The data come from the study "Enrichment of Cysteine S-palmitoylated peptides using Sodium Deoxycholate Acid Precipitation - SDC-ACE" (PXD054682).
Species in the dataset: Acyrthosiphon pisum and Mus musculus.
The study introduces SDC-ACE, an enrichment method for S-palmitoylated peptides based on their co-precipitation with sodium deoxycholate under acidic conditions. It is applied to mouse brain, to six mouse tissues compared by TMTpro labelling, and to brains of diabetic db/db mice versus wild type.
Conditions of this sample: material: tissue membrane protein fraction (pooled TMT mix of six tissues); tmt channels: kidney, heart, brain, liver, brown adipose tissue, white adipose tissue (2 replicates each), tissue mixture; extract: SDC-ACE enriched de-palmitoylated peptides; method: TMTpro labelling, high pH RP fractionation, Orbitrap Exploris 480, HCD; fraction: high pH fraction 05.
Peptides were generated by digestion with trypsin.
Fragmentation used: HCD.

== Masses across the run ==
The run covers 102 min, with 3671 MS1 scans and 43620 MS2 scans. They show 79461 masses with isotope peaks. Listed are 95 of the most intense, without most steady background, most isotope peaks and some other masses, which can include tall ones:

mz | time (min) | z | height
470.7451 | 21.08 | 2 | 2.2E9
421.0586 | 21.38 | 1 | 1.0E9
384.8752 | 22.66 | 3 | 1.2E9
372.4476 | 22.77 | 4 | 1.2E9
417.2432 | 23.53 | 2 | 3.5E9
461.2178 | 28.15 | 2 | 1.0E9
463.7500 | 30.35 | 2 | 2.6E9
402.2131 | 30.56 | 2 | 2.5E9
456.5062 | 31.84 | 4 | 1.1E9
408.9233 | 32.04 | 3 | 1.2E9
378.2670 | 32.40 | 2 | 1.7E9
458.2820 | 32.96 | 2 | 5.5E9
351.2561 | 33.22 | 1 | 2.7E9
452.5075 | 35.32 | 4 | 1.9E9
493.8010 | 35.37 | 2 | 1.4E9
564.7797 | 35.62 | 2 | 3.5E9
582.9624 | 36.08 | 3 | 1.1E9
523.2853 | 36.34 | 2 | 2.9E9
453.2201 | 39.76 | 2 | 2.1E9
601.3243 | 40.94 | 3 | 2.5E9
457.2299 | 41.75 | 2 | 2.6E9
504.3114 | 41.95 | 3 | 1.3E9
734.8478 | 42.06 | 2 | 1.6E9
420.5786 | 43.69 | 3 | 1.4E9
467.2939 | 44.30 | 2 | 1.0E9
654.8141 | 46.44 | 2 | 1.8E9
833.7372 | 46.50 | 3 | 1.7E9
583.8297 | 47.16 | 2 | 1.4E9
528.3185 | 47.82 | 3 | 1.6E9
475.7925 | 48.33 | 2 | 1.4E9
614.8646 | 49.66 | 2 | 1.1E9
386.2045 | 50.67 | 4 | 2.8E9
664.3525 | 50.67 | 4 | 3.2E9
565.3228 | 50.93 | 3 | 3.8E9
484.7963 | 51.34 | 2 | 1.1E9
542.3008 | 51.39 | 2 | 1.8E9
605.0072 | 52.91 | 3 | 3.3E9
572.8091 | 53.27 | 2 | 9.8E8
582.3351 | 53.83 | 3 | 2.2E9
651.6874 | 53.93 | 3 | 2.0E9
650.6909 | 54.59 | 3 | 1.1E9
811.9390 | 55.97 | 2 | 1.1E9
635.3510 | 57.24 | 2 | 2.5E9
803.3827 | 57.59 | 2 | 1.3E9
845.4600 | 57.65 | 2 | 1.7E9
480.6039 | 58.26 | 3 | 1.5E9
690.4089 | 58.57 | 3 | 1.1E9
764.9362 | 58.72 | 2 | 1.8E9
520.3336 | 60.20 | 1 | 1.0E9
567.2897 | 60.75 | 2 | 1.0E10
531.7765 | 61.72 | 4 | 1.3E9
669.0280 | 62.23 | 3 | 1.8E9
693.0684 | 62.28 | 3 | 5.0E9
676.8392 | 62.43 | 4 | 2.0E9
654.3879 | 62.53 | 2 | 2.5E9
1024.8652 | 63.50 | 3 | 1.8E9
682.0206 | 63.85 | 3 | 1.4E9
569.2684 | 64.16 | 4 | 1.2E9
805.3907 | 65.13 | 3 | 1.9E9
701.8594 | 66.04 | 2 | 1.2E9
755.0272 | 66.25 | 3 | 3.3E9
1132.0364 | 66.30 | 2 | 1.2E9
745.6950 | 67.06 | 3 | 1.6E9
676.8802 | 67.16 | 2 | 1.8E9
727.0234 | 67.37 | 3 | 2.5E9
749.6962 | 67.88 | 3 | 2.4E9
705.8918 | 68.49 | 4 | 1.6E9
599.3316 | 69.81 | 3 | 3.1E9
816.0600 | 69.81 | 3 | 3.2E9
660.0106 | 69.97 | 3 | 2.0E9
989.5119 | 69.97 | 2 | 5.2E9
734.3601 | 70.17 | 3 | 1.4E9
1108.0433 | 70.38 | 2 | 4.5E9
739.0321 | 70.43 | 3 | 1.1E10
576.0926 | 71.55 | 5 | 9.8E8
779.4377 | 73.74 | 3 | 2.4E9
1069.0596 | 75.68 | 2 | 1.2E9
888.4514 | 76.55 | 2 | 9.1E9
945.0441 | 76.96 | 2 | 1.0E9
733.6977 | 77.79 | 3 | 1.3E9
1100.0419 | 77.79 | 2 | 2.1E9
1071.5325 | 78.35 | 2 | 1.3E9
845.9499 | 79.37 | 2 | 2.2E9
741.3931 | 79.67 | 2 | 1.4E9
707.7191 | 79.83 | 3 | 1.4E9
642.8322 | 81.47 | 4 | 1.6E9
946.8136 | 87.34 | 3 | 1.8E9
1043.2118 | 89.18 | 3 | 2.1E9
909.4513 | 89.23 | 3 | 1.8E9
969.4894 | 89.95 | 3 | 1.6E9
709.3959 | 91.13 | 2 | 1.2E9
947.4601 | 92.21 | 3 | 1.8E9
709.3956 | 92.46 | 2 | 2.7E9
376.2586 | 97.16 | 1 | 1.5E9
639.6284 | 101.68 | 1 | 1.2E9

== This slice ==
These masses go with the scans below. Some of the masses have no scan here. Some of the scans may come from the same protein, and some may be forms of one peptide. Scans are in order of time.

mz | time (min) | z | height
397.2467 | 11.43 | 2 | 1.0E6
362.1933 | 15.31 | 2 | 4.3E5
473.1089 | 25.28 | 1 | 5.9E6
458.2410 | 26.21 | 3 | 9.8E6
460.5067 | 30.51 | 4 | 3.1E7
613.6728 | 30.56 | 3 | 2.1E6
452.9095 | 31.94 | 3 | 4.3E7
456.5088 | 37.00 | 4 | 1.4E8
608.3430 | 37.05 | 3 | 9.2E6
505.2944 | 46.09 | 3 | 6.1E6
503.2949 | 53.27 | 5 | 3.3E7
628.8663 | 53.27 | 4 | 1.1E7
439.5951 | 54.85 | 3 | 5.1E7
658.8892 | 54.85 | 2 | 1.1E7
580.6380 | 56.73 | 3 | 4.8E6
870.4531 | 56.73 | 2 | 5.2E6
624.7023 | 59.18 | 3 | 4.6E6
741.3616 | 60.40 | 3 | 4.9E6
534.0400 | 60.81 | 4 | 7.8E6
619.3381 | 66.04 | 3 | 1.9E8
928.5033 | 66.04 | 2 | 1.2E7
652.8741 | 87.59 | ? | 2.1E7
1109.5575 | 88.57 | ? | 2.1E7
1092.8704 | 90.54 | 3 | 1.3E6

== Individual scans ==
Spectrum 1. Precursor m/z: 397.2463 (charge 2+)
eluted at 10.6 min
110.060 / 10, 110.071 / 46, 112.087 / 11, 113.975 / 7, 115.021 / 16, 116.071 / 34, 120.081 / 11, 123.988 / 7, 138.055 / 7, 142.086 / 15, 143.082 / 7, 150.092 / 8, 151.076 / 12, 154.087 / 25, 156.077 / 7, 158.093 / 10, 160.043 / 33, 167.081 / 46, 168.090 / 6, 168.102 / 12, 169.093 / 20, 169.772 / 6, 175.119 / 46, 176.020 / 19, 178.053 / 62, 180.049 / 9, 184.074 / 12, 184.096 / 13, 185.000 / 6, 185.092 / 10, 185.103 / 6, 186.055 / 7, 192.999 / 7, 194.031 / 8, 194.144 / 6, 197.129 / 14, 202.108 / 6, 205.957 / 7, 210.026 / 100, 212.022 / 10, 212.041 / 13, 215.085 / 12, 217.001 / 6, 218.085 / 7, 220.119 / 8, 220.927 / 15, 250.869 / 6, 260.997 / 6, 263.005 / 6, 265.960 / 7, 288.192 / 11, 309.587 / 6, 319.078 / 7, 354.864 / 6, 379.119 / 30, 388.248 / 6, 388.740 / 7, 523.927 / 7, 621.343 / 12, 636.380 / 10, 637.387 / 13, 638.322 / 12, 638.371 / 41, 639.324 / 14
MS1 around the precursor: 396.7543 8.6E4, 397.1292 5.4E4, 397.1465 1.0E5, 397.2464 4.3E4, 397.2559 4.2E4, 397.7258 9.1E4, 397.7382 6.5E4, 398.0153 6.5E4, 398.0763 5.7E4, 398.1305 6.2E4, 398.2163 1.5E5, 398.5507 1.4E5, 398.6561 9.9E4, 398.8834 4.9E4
Sequence: unidentified

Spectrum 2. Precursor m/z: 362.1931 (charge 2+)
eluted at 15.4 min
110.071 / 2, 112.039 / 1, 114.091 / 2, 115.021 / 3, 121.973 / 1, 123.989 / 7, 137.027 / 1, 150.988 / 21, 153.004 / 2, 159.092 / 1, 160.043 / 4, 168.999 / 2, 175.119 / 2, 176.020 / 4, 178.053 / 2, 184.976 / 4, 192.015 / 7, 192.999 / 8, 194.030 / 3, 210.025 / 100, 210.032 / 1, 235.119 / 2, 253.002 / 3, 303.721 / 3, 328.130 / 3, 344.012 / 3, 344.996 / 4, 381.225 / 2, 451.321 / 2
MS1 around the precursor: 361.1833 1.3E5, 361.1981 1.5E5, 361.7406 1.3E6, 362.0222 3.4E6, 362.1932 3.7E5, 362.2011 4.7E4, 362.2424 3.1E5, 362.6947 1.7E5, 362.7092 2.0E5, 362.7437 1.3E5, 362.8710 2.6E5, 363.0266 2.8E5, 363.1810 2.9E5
Sequence: unidentified

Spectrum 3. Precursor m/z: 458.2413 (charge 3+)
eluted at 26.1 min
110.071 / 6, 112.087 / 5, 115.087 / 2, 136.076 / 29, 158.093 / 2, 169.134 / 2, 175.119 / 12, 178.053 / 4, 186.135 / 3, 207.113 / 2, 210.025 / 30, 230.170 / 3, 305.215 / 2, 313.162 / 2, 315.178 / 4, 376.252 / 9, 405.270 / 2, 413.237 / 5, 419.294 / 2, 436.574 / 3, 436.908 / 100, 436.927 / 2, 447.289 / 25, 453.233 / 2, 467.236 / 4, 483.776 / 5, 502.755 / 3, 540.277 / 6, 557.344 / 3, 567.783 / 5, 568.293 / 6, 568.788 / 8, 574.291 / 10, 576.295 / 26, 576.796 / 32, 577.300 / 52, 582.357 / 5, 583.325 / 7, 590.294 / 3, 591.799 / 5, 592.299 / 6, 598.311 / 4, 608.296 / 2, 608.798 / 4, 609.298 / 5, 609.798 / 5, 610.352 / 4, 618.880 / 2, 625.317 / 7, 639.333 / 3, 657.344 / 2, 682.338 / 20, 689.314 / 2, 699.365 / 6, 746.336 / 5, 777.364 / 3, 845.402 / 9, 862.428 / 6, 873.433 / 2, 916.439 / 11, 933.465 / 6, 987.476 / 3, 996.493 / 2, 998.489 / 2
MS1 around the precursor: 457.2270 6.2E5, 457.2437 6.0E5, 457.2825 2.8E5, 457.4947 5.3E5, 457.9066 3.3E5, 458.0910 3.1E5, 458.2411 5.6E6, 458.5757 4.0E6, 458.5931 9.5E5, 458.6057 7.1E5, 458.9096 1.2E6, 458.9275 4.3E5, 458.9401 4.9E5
Sequence: [TMTpro]-AAYGGGGRGM[Oxidation]R
Estimated confidence: high
Fragment matches:
112.087: immonium R-NH3
136.076: immonium Y
158.093: y1-NH3
175.119: y1
305.215: intact tag
315.178: y3-CH4SO
376.252: b1
419.294: a2
436.908: parent-CH4SO 3+
447.289: b2
582.357: a3
592.299: y5
610.352: b3
689.314: y7-NH3
699.365: y8-CH4SO
746.336: y8-NH3
862.428: y9-CH4SO
933.465: y10-CH4SO

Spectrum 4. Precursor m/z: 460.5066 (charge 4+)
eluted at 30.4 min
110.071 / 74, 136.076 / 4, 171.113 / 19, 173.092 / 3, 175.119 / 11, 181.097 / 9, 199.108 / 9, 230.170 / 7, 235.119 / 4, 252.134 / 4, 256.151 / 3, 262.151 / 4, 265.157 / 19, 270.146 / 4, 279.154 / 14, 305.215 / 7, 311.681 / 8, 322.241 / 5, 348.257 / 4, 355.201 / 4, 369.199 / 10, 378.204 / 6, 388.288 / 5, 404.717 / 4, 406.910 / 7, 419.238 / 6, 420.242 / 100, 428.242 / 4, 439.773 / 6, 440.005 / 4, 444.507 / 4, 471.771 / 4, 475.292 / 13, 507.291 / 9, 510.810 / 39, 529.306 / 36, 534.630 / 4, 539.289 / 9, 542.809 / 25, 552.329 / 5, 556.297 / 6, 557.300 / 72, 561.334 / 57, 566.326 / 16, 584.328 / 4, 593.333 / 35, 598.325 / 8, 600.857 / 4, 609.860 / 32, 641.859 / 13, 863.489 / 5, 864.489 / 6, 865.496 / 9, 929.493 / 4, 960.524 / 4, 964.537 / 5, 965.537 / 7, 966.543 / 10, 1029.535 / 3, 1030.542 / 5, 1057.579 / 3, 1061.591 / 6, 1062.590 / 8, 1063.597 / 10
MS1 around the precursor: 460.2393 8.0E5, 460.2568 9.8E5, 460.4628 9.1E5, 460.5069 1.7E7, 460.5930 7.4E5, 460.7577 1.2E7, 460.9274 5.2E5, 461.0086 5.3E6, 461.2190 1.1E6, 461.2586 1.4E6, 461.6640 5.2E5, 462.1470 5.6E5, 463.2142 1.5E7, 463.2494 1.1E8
Sequence: [TMTpro]-DHPTAATK[TMTpro]M[Oxidation]SR
Estimated confidence: high
Fragment matches:
110.071: immonium H
171.113: internal-PT-CO
173.092: internal-TA
175.119: y1
181.097: internal-PT-H2O
199.108: internal-PT
235.119: internal-HP
262.151: y2
270.146: b2-H2O 2+
279.154: b2 2+
305.215: intact tag
369.199: b4-H2O 2+
378.204: b4 2+
404.717: b5-H2O 2+
420.242: b1
428.242: y9 3+
439.773: y5-CH4SO 2+
444.507: parent-CH4SO 4+
471.771: y5 2+
475.292: y6-CH4SO 2+
507.291: y6 2+
510.810: y7-CH4SO 2+
529.306: a2
539.289: b2-H2O
542.809: y7 2+
557.300: b2
561.334: y8-CH4SO 2+
584.328: y8-H2O 2+
593.333: y8 2+
609.860: y9-CH4SO 2+
641.859: y9 2+

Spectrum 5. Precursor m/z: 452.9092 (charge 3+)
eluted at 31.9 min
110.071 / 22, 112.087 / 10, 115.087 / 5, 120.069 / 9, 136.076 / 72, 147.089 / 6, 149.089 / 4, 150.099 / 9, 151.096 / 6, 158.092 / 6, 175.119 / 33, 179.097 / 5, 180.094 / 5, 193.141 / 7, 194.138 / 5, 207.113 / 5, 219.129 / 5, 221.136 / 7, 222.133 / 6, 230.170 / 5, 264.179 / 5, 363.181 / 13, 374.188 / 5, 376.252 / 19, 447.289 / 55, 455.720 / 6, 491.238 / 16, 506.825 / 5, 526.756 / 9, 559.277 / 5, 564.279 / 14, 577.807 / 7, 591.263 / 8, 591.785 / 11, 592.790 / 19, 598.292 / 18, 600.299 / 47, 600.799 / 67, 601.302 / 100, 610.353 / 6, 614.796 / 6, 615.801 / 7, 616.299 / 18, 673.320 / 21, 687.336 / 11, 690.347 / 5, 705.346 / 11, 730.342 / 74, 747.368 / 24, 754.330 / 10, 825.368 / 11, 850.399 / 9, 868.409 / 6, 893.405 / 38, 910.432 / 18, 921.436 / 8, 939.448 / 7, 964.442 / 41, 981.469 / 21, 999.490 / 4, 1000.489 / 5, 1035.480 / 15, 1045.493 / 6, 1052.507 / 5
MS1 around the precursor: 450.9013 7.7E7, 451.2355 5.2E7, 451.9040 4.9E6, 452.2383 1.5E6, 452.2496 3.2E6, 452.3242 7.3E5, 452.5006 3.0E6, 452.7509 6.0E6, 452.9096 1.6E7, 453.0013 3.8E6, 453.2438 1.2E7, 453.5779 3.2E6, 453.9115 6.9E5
Against scan 3, this peptide measures about 16.00 Da lighter. Recurring here: scan 3's b1, b2, b3 and y1.
Sequence: [TMTpro]-AAYGGGGRGMR
Estimated confidence: high
Fragment matches:
112.087: immonium R-NH3
136.076: immonium Y
158.092: y1-NH3
175.119: y1
363.181: y3
374.188: y8 2+
376.252: b1
447.289: b2
455.720: y9 2+
491.238: y10 2+
559.277: y5-NH3
610.353: b3
616.299: y6-NH3
673.320: y7-NH3
690.347: y7
730.342: y8-NH3
747.368: y8
893.405: y9-NH3
910.432: y9
964.442: y10-NH3
981.469: y10

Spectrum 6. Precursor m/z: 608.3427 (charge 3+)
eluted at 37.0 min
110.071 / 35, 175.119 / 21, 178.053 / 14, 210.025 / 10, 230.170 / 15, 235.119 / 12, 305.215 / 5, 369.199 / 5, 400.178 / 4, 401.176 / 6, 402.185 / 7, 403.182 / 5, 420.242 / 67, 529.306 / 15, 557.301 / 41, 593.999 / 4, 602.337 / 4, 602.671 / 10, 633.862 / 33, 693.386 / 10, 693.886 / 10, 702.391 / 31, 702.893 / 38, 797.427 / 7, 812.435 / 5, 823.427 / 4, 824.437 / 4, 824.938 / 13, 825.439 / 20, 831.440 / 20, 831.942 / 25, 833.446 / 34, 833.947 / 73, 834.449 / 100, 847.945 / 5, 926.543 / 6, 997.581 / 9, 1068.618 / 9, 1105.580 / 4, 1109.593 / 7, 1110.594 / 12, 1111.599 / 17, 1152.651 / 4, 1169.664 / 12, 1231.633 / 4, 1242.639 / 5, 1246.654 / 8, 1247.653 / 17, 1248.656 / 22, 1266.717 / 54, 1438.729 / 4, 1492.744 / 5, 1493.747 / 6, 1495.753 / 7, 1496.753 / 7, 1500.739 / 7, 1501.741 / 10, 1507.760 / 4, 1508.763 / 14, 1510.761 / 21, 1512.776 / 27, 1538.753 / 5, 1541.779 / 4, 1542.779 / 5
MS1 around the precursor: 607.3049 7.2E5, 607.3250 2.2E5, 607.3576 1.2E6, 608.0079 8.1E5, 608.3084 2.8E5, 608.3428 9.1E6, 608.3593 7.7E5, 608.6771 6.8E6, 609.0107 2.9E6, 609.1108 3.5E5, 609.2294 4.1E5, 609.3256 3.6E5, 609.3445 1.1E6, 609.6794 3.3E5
Compared with scan 4, this peptide measures about 15.99 Da lighter. The peaks in common include that scan's b1, b2 and y1. Shifted by that mass, divided by the ion's charge: scan 4's y9 2+ to 633.862.
Sequence: [TMTpro]-DHPTAATK[TMTpro]MSR
Estimated confidence: high
Fragment matches:
110.071: immonium H
175.119: y1
305.215: intact tag
369.199: b4-H2O 2+
420.242: b1
529.306: a2
557.301: b2
602.337: parent-H2O 3+
602.671: parent-NH3 3+
633.862: y9 2+
693.386: y10-H2O 2+
693.886: y10-H2O 2+ 13C
702.391: y10 2+
702.893: y10 2+ 13C
926.543: y5
997.581: y6
1068.618: y7
1169.664: y8
1266.717: y9

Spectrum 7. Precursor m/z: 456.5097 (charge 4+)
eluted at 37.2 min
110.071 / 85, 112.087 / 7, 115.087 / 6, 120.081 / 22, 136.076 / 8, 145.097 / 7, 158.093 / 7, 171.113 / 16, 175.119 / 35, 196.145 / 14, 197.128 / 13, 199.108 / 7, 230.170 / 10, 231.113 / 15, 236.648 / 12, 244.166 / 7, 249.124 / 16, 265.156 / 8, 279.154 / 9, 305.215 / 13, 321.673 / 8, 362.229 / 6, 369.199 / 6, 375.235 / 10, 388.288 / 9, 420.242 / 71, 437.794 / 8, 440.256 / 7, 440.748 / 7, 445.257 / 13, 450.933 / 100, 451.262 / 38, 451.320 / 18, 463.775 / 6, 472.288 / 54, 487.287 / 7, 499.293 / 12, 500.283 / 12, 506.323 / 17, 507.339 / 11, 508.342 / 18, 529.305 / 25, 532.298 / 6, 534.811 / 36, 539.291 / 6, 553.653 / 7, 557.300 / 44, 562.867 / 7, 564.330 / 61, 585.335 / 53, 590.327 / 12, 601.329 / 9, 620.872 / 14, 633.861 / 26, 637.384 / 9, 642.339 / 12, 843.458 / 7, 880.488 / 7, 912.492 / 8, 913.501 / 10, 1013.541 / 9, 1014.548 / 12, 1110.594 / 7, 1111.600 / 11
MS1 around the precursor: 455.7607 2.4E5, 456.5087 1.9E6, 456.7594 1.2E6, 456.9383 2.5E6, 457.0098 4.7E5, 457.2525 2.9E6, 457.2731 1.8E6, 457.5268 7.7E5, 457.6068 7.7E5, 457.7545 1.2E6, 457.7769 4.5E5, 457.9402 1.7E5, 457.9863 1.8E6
Same neutral mass as scan 6, at another charge and at about the same time. Recurring here: scan 6's b1, b2, y1 and y9 2+.
Sequence: [TMTpro]-DHPTAATK[TMTpro]MSR
Estimated confidence: high
Fragment matches:
110.071: immonium H
112.087: immonium R-NH3
158.093: y1-NH3
175.119: y1
279.154: b2 2+
305.215: intact tag
369.199: b4-H2O 2+
420.242: b1
463.775: y5 2+
499.293: y6 2+
529.305: a2
534.811: y7 2+
539.291: b2-H2O
557.300: b2
585.335: y8 2+
633.861: y9 2+

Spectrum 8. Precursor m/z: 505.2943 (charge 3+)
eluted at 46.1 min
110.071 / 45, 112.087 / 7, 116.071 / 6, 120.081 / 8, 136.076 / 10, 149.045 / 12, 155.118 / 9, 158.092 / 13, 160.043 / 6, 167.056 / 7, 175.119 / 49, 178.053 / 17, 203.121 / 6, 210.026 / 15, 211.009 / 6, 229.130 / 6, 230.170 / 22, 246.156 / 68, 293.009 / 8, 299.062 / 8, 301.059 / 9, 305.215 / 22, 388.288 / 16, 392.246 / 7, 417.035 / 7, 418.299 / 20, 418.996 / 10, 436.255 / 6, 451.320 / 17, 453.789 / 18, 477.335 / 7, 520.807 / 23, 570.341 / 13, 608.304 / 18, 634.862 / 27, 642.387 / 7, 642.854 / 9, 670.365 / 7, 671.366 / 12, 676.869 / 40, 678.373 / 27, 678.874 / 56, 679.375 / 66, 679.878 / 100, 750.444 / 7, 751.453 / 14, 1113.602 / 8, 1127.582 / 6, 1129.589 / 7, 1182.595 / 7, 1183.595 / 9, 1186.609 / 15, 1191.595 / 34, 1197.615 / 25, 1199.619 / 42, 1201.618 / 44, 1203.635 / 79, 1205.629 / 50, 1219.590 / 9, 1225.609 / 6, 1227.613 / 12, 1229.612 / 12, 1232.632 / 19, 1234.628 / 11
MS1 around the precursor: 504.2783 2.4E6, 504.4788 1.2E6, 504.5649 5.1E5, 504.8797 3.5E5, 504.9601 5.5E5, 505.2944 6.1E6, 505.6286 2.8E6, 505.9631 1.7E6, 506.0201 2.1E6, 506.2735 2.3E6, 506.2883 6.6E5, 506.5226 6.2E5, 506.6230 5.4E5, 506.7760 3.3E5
Sequence: [TMTpro]-MGDK[TMTpro]VEAR
Estimated confidence: high
Fragment matches:
112.087: immonium R-NH3
158.092: y1-NH3
175.119: y1
229.130: y2-NH3
246.156: y2
305.215: intact tag
436.255: b1
453.789: y5 2+
520.807: b4 2+
570.341: b5 2+
608.304: b3
634.862: b6 2+

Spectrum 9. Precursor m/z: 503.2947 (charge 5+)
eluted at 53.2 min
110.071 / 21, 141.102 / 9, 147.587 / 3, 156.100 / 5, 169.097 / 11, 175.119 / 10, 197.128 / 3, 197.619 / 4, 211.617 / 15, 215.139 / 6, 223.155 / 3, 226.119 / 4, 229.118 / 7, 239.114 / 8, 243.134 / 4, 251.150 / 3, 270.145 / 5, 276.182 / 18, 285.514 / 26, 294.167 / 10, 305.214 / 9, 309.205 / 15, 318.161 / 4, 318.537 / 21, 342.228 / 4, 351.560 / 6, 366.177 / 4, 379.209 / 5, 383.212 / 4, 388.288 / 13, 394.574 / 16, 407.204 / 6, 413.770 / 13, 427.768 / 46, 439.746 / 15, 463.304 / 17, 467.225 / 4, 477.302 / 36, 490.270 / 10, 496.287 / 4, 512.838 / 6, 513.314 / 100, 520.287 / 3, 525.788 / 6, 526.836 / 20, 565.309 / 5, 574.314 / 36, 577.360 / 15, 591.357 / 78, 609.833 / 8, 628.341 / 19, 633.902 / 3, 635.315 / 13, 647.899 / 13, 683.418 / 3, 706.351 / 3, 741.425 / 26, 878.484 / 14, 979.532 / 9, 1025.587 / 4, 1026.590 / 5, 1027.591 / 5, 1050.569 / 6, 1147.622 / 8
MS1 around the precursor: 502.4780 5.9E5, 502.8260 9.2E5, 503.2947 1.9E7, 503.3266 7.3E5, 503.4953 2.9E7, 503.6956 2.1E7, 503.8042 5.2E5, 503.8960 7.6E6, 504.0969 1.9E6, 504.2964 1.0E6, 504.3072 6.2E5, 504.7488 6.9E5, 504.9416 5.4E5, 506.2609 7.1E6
Sequence: RHQK[TMTpro]VVEIAPATHLDPQLR
Estimated confidence: high
Fragment matches:
110.071: immonium H
141.102: internal-AP-CO
147.587: b2 2+
169.097: internal-AP
175.119: y1
211.617: b3 2+
215.139: internal-EI-CO
223.155: internal-HL-CO
226.119: internal-PQ
229.118: internal-VE
239.114: internal-TH
243.134: internal-EI
251.150: internal-HL
270.145: internal-PAT
285.514: b4 3+
294.167: b2
305.214: intact tag
318.537: b5 3+
351.560: b6 3+
366.177: internal-HLD
383.212: y10 3+
394.574: b7 3+
407.204: internal-PATH
427.768: b4 2+
439.746: y7 2+
467.225: internal-THLD
477.302: b5 2+
490.270: y8 2+
496.287: y4-NH3
513.314: y4
520.287: internal-PATHL
525.788: y9 2+
526.836: b6 2+
565.309: y10-H2O 2+
574.314: y10 2+
591.357: b7 2+
609.833: y11 2+
628.341: y5
635.315: internal-PATHLD
647.899: b8 2+
683.418: b9 2+
741.425: y6
878.484: y7
979.532: y8
1050.569: y9
1147.622: y10

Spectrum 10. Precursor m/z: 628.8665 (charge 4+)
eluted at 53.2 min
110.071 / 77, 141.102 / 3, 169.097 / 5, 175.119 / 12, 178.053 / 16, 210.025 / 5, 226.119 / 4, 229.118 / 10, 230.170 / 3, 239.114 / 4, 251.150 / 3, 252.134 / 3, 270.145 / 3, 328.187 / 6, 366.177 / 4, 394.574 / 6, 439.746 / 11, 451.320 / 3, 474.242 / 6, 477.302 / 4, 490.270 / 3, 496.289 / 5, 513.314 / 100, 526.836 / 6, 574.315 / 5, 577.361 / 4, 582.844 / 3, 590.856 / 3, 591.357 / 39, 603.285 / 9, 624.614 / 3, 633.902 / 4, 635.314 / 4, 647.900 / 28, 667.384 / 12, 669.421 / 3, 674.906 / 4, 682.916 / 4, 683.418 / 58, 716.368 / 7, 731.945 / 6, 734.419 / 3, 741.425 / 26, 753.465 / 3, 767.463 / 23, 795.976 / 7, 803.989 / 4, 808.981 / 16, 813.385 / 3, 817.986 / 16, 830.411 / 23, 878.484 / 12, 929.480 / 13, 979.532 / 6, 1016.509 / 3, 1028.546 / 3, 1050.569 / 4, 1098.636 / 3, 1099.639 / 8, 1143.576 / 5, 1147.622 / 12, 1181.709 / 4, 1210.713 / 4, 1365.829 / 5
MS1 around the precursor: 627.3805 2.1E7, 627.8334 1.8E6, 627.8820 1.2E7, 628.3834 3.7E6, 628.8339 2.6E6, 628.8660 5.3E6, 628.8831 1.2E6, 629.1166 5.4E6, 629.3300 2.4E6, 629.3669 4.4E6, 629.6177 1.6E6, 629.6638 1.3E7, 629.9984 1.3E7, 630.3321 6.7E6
Same neutral mass as scan 9, in a different charge state and at about the same time. The peaks in common include that scan's y6, y7, y7 2+, y8, y8 2+, y9, y10 and y10 2+.
Sequence: RHQK[TMTpro]VVEIAPATHLDPQLR
Estimated confidence: high
Fragment matches:
110.071: immonium H
141.102: internal-AP-CO
169.097: internal-AP
175.119: y1
226.119: internal-PQ
229.118: internal-VE
239.114: internal-TH
251.150: internal-HL
252.134: internal-PAT-H2O
270.145: internal-PAT
328.187: internal-VVE
366.177: internal-HLD
394.574: b7 3+
439.746: y7 2+
477.302: b5 2+
490.270: y8 2+
496.289: y4-NH3
513.314: y4
526.836: b6 2+
574.315: y10 2+
582.844: b7-NH3 2+
591.357: b7 2+
624.614: parent-NH3 4+
635.314: internal-PATHLD
647.900: b8 2+
667.384: b15 3+
674.906: b9-NH3 2+
683.418: b9 2+
731.945: b10 2+
741.425: y6
767.463: b11 2+
808.981: b12-H2O 2+
817.986: b12 2+
878.484: y7
979.532: y8
1050.569: y9
1147.622: y10
1181.709: b7
1365.829: b9

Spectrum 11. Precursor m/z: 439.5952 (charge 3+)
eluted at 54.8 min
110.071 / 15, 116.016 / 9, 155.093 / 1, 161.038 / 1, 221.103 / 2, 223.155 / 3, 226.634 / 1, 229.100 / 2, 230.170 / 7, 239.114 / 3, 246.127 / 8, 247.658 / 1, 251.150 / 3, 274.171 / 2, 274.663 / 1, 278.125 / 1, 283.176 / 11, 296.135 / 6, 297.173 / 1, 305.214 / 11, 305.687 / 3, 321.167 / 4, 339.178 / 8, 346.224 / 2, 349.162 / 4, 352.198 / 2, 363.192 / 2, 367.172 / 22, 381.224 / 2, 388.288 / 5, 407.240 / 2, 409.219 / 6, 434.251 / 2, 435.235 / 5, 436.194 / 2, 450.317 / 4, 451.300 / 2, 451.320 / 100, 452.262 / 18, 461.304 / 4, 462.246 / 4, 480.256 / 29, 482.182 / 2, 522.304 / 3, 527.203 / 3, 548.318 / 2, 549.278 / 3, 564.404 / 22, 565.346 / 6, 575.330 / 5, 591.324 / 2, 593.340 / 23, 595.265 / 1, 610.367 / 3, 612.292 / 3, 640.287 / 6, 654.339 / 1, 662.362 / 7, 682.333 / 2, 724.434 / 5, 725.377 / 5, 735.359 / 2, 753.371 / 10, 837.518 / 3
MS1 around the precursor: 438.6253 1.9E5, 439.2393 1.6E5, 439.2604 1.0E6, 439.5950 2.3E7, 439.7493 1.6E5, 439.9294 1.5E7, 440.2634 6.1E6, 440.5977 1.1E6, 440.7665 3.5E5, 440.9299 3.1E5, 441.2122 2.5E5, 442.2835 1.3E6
Sequence: AGTHILC[Carbamidomethyl]IK[TMTpro]
Estimated confidence: high
Fragment matches:
110.071: immonium H
221.103: internal-TH-H2O
223.155: internal-HI-CO
239.114: internal-TH
251.150: internal-HI
278.125: internal-GTH-H2O
296.135: internal-GTH
297.173: b6 2+
305.214: intact tag
339.178: a4
349.162: b4-H2O
352.198: internal-THI
367.172: b4
409.219: internal-GTHI
451.320: y1
452.262: a5
462.246: b5-H2O
480.256: b5
564.404: y2
565.346: a6
575.330: b6-H2O
593.340: b6
724.434: y3
725.377: a7
735.359: b7-H2O
753.371: b7
837.518: y4

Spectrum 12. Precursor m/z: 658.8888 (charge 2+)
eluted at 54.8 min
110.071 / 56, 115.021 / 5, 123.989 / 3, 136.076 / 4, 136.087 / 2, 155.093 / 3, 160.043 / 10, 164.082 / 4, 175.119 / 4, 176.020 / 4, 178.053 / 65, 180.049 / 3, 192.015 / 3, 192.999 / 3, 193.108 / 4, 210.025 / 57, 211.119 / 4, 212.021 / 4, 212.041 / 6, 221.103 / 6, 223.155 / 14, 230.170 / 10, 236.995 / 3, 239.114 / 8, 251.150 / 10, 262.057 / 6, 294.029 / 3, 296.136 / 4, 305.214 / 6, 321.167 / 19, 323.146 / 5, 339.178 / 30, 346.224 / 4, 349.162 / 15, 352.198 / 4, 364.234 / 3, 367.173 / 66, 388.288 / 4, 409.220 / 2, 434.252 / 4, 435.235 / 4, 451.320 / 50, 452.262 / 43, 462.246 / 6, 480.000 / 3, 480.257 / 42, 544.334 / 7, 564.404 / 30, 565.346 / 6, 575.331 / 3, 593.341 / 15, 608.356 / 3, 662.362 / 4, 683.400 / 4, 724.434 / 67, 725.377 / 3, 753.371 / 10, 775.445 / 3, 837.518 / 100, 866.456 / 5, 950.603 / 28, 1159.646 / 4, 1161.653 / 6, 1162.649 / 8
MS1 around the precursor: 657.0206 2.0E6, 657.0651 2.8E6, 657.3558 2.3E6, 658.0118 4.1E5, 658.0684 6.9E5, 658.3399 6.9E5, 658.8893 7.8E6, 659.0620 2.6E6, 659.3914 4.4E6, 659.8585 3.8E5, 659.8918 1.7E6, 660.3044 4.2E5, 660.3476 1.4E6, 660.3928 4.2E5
The same neutral mass as scan 11, at another charge and at about the same time. The peaks in common include that scan's b4, b5, b6, b7, y1, y2, y3 and y4.
Sequence: AGTHILC[Carbamidomethyl]IK[TMTpro]
Estimated confidence: high
Fragment matches:
110.071: immonium H
211.119: internal-TH-CO
221.103: internal-TH-H2O
223.155: internal-HI-CO
239.114: internal-TH
251.150: internal-HI
296.136: internal-GTH
305.214: intact tag
339.178: a4
349.162: b4-H2O
352.198: internal-THI
364.234: internal-HIL
367.173: b4
409.220: internal-GTHI
451.320: y1
452.262: a5
462.246: b5-H2O
480.257: b5
544.334: y6 2+
564.404: y2
565.346: a6
575.331: b6-H2O
593.341: b6
724.434: y3
725.377: a7
753.371: b7
837.518: y4
866.456: b8
950.603: y5

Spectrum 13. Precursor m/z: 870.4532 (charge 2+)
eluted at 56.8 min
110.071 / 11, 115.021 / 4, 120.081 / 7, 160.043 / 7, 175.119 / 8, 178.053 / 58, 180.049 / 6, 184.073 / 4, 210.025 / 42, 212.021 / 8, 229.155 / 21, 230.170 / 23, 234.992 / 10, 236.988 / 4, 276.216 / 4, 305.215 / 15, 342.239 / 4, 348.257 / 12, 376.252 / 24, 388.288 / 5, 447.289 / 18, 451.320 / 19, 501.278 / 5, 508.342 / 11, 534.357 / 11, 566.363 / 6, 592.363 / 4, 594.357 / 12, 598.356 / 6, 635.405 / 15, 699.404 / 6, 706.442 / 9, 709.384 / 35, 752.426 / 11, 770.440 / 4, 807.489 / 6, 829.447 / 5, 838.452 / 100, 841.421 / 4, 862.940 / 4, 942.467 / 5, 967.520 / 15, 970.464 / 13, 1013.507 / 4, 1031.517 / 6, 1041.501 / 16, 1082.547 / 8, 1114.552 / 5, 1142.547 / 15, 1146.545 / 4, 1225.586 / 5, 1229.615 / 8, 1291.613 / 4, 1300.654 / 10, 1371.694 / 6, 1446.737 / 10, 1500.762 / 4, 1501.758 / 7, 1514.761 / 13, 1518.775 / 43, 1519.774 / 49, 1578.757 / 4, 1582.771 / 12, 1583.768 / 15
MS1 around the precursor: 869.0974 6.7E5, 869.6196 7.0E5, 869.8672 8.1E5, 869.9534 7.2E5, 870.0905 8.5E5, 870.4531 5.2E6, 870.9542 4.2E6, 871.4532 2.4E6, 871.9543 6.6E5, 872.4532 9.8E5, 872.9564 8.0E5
Sequence: [TMTpro]-AAFDC[Carbamidomethyl]TATM[Oxidation]K[TMTpro]
Estimated confidence: high
Fragment matches:
120.081: immonium F
305.215: intact tag
348.257: a1
376.252: b1
447.289: b2
451.320: y1
534.357: y2-CH4SO
566.363: a3
594.357: b3
598.356: y2
635.405: y3-CH4SO
699.404: y3
706.442: y4-CH4SO
709.384: b4
752.426: y4-H2O
770.440: y4
807.489: y5-CH4SO
838.452: parent-CH4SO 2+
942.467: a6
967.520: y6-CH4SO
970.464: b6
1013.507: y6-H2O
1031.517: y6
1041.501: b7
1082.547: y7-CH4SO
1114.552: a8
1142.547: b8
1146.545: y7
1225.586: b9-CH4SO
1229.615: y8-CH4SO
1300.654: y9-CH4SO

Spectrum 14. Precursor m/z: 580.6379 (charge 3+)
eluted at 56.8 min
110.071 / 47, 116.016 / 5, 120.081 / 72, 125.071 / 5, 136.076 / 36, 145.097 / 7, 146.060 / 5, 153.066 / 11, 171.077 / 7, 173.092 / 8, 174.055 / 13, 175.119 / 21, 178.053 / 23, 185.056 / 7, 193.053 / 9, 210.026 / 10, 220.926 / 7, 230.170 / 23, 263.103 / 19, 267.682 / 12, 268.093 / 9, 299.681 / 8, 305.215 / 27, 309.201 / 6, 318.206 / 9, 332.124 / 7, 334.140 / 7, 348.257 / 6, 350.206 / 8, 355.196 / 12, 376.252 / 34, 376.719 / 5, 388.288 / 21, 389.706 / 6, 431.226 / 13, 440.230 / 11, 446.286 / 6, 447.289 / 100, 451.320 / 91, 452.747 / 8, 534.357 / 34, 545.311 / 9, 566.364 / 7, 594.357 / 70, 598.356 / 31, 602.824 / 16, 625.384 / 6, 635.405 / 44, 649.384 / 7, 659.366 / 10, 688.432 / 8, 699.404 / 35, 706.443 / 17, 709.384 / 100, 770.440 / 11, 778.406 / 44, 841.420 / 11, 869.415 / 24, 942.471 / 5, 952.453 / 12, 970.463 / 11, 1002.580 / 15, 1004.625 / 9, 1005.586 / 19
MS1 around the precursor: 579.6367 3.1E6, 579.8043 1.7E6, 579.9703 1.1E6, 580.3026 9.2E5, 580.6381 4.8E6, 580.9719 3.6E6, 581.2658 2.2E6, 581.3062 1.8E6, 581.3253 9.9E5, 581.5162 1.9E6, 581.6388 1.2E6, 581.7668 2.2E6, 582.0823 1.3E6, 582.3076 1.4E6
The same neutral mass as scan 13, in a different charge state and at about the same time. Recurring here: that scan's b2, b3, b4, b6, y1, y2, y3 and y4.
Sequence: [TMTpro]-AAFDC[Carbamidomethyl]TATM[Oxidation]K[TMTpro]
Estimated confidence: high
Fragment matches:
120.081: immonium F
145.097: internal-TA-CO
173.092: internal-TA
263.103: internal-FD
267.682: y2-CH4SO 2+
299.681: y2 2+
305.215: intact tag
318.206: y3-CH4SO 2+
334.140: internal-AFD
348.257: a1
350.206: y3 2+
376.252: b1
376.719: y4-H2O 2+
447.289: b2
451.320: y1
534.357: y2-CH4SO
566.364: a3
594.357: b3
598.356: y2
635.405: y3-CH4SO
699.404: y3
706.443: y4-CH4SO
709.384: b4
770.440: y4
841.420: a5
869.415: b5
942.471: a6
952.453: b6-H2O
970.463: b6

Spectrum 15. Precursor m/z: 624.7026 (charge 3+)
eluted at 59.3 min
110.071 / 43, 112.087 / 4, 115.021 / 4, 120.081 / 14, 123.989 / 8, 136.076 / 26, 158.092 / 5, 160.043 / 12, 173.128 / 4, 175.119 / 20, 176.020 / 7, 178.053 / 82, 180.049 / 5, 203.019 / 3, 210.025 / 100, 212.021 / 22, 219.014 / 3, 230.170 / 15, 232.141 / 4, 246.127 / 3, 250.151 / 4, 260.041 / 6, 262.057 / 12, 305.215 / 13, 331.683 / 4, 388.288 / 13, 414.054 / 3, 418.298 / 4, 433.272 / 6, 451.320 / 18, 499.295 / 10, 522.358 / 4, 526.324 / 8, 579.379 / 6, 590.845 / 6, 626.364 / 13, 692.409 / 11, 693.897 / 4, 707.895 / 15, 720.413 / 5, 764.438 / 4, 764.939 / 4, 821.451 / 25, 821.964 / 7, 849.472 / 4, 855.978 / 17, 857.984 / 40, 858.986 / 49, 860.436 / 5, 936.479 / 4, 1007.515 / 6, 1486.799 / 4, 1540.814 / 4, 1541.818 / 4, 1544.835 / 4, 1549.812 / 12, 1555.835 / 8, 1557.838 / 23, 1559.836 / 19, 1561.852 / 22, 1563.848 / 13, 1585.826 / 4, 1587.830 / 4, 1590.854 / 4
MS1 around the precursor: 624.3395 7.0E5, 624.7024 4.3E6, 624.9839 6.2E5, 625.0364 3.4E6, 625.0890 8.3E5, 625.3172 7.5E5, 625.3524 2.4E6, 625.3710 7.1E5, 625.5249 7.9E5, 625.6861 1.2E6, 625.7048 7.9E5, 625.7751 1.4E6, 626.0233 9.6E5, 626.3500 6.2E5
Sequence: [TMTpro]-QK[TMTpro]ADEAYLIGR
Estimated confidence: high
Fragment matches:
112.087: immonium R-NH3
136.076: immonium Y
158.092: y1-NH3
175.119: y1
232.141: y2
305.215: intact tag
433.272: b1
526.324: b4 2+
590.845: b5 2+
626.364: b6 2+
692.409: y6
707.895: b7 2+
720.413: y10 2+
764.438: b8 2+
764.939: b8 2+ 13C
821.451: y7
936.479: y8
1007.515: y9

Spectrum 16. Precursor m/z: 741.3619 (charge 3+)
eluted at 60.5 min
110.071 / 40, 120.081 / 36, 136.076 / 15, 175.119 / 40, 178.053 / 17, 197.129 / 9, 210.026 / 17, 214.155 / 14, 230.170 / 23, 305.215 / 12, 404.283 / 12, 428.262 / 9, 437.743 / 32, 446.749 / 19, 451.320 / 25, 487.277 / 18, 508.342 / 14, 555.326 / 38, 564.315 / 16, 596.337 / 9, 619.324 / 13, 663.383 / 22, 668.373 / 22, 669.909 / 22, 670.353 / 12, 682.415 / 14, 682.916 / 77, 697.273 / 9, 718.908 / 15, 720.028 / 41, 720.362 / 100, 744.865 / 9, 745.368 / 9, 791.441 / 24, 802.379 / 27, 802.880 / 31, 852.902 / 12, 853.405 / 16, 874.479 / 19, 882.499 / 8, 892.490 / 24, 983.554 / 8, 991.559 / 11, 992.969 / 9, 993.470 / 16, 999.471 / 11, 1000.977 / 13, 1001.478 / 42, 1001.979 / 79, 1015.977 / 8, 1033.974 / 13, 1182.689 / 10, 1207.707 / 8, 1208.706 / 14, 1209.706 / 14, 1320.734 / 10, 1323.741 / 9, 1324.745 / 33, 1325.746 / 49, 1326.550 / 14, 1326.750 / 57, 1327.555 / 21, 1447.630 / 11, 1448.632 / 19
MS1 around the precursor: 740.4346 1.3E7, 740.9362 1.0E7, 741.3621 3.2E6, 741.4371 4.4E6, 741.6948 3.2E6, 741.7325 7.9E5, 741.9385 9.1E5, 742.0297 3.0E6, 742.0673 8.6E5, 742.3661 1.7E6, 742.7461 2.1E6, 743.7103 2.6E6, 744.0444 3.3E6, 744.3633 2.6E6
Sequence: [TMTpro]-QYFRNLC[Carbamidomethyl]SDDTPM[Oxidation]VR
Estimated confidence: fairly high
Fragment matches:
120.081: immonium F
136.076: immonium Y
175.119: y1
305.215: intact tag
555.326: y5-CH4SO
596.337: b2
619.324: y5
670.353: y6-CH4SO
720.028: parent-CH4SO 3+
720.362: parent-CH4SO 3+ 13C
744.865: b9 2+
745.368: b9 2+ 13C
802.379: b10 2+
802.880: b10 2+ 13C
852.902: b11 2+
853.405: b11 2+ 13C
1015.977: b14-NH3 2+

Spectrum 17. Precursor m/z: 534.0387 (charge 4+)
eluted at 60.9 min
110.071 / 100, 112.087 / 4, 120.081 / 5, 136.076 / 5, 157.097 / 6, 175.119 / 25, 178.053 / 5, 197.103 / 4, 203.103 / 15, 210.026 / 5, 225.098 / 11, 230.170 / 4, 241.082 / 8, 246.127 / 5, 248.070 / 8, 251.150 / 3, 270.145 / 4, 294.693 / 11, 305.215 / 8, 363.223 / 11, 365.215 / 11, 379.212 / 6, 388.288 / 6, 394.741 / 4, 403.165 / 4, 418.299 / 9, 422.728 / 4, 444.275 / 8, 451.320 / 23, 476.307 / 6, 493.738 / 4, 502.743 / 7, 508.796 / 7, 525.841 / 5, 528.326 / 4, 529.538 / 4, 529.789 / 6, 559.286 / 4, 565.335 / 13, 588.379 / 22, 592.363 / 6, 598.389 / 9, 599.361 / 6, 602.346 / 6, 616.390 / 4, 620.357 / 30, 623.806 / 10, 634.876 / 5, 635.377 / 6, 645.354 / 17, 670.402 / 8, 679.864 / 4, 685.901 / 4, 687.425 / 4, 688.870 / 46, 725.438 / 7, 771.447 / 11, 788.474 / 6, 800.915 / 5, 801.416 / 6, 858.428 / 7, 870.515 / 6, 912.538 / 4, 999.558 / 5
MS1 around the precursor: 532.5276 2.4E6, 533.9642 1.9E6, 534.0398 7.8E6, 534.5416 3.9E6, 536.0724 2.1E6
Sequence: [TMTpro]-LDSHSC[Carbamidomethyl]LEVTAATLRR
Estimated confidence: fairly high
Fragment matches:
110.071: immonium H
112.087: immonium R-NH3
175.119: y1
197.103: internal-SH-CO
225.098: internal-SH
248.070: internal-SC[Carbamidomethyl]
305.215: intact tag
379.212: b4 2+
394.741: y7 2+
403.165: internal-C[Carbamidomethyl]LE
418.299: b1
422.728: b5 2+
444.275: y8 2+
493.738: b6-H2O 2+
502.743: b6 2+
508.796: y9 2+
528.326: y4-NH3
529.538: parent-H2O 4+
529.789: parent-NH3 4+
559.286: b7 2+
565.335: y10 2+
592.363: a3
599.361: y5-NH3
602.346: b3-H2O
616.390: y5
620.357: b3
623.806: b8 2+
645.354: y11 2+
670.402: y6-NH3
679.864: y12-H2O 2+
687.425: y6
688.870: y12 2+
771.447: y7-NH3
788.474: y7
800.915: y14 2+
801.416: y14 2+ 13C
858.428: y15 2+
870.515: y8-NH3
999.558: y9-NH3

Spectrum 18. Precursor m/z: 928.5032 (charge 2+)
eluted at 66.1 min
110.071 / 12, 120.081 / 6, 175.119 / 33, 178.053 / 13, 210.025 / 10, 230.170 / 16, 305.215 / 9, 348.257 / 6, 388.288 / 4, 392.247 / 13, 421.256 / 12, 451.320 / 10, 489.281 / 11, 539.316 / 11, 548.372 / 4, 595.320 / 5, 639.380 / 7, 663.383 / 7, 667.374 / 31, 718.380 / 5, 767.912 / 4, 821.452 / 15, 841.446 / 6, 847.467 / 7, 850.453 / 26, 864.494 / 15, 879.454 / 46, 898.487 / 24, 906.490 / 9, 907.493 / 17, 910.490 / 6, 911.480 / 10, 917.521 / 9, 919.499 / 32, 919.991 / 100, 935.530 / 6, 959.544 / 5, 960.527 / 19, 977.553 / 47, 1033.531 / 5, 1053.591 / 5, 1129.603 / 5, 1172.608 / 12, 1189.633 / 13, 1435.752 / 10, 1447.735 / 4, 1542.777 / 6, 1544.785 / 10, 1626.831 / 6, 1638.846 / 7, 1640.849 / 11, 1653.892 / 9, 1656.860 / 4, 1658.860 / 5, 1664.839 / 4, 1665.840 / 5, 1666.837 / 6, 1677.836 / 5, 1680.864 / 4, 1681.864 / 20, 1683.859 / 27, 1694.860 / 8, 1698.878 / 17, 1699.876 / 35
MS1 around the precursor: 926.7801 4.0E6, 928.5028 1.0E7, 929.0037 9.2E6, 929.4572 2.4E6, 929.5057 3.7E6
Sequence: [TMTpro]-SFQPDTGRIEVFR
Estimated confidence: high
Fragment matches:
120.081: immonium F
175.119: y1
305.215: intact tag
392.247: b1
421.256: y3
489.281: y8 2+
539.316: b2
595.320: y10 2+
639.380: a3
663.383: y5
667.374: b3
718.380: b10 2+
767.912: b11 2+
841.446: b12 2+
879.454: b5
919.499: parent-H2O 2+
919.991: parent-NH3 2+
959.544: y8-H2O
960.527: y8-NH3
977.553: y8
1172.608: y10-NH3
1189.633: y10
1435.752: b10
1447.735: y12-NH3

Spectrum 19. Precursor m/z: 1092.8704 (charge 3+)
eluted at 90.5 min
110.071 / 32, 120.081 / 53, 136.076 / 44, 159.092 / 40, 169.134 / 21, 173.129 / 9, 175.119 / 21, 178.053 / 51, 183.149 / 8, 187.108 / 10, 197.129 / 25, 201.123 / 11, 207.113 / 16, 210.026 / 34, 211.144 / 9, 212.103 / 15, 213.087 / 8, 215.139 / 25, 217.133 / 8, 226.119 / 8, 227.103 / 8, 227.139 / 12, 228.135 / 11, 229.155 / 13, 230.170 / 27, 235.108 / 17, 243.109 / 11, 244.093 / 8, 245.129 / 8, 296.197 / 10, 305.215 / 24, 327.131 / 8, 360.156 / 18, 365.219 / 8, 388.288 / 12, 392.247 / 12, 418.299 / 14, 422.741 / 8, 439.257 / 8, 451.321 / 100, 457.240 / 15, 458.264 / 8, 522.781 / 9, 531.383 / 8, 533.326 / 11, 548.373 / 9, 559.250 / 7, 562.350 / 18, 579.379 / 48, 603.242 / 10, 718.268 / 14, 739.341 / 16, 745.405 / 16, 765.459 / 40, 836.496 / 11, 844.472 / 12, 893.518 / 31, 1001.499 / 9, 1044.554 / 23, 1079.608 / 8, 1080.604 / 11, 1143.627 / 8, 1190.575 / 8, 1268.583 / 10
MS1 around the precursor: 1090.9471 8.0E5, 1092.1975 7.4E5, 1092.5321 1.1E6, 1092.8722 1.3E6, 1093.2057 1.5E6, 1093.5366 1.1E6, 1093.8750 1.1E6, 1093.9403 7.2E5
Sequence: unknown

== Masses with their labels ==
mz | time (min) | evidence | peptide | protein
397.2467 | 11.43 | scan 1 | unknown | -
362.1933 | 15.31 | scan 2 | unknown | -
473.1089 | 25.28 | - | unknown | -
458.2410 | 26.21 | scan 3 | [TMTpro]-AAYGGGGRGM[Oxidation]R | Pc
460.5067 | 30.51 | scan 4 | [TMTpro]-DHPTAATK[TMTpro]M[Oxidation]SR | Pc
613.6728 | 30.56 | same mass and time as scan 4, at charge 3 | [TMTpro]-DHPTAATK[TMTpro]M[Oxidation]SR | Pc
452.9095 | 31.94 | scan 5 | [TMTpro]-AAYGGGGRGMR | Pc
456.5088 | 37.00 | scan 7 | [TMTpro]-DHPTAATK[TMTpro]MSR | Pc
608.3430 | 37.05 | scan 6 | [TMTpro]-DHPTAATK[TMTpro]MSR | Pc
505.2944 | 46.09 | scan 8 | [TMTpro]-MGDK[TMTpro]VEAR | Pc
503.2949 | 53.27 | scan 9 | RHQK[TMTpro]VVEIAPATHLDPQLR | Pc
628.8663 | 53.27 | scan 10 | RHQK[TMTpro]VVEIAPATHLDPQLR | Pc
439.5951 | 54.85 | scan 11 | AGTHILC[Carbamidomethyl]IK[TMTpro] | Pc
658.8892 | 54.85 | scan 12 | AGTHILC[Carbamidomethyl]IK[TMTpro] | Pc
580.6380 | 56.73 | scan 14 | [TMTpro]-AAFDC[Carbamidomethyl]TATM[Oxidation]K[TMTpro] | Pc
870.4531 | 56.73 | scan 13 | [TMTpro]-AAFDC[Carbamidomethyl]TATM[Oxidation]K[TMTpro] | Pc
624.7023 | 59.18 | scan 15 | [TMTpro]-QK[TMTpro]ADEAYLIGR | Pc
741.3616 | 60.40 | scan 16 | [TMTpro]-QYFRNLC[Carbamidomethyl]SDDTPM[Oxidation]VR | Ppp2r1a
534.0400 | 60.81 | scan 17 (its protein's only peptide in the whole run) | [TMTpro]-LDSHSC[Carbamidomethyl]LEVTAATLRR | Rnpep (rests on one peptide)
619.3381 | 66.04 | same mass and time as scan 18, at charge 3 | [TMTpro]-SFQPDTGRIEVFR | Pc
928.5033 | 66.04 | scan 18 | [TMTpro]-SFQPDTGRIEVFR | Pc
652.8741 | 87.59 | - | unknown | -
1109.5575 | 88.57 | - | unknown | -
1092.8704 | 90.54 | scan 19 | unknown | -

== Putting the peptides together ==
- Scans 3, 4, 5, 6, 7, 8, 9, 10, 11, 12, 13, 14, 15 and 18: 8 peptides of Pyruvate carboxylase, mitochondrial (Pc, Q05920). These scans cover residues 78-88, 149-156, 195-205, 270-288, 386-398, 435-445, 733-741 and 846-855 of its 1178 residues.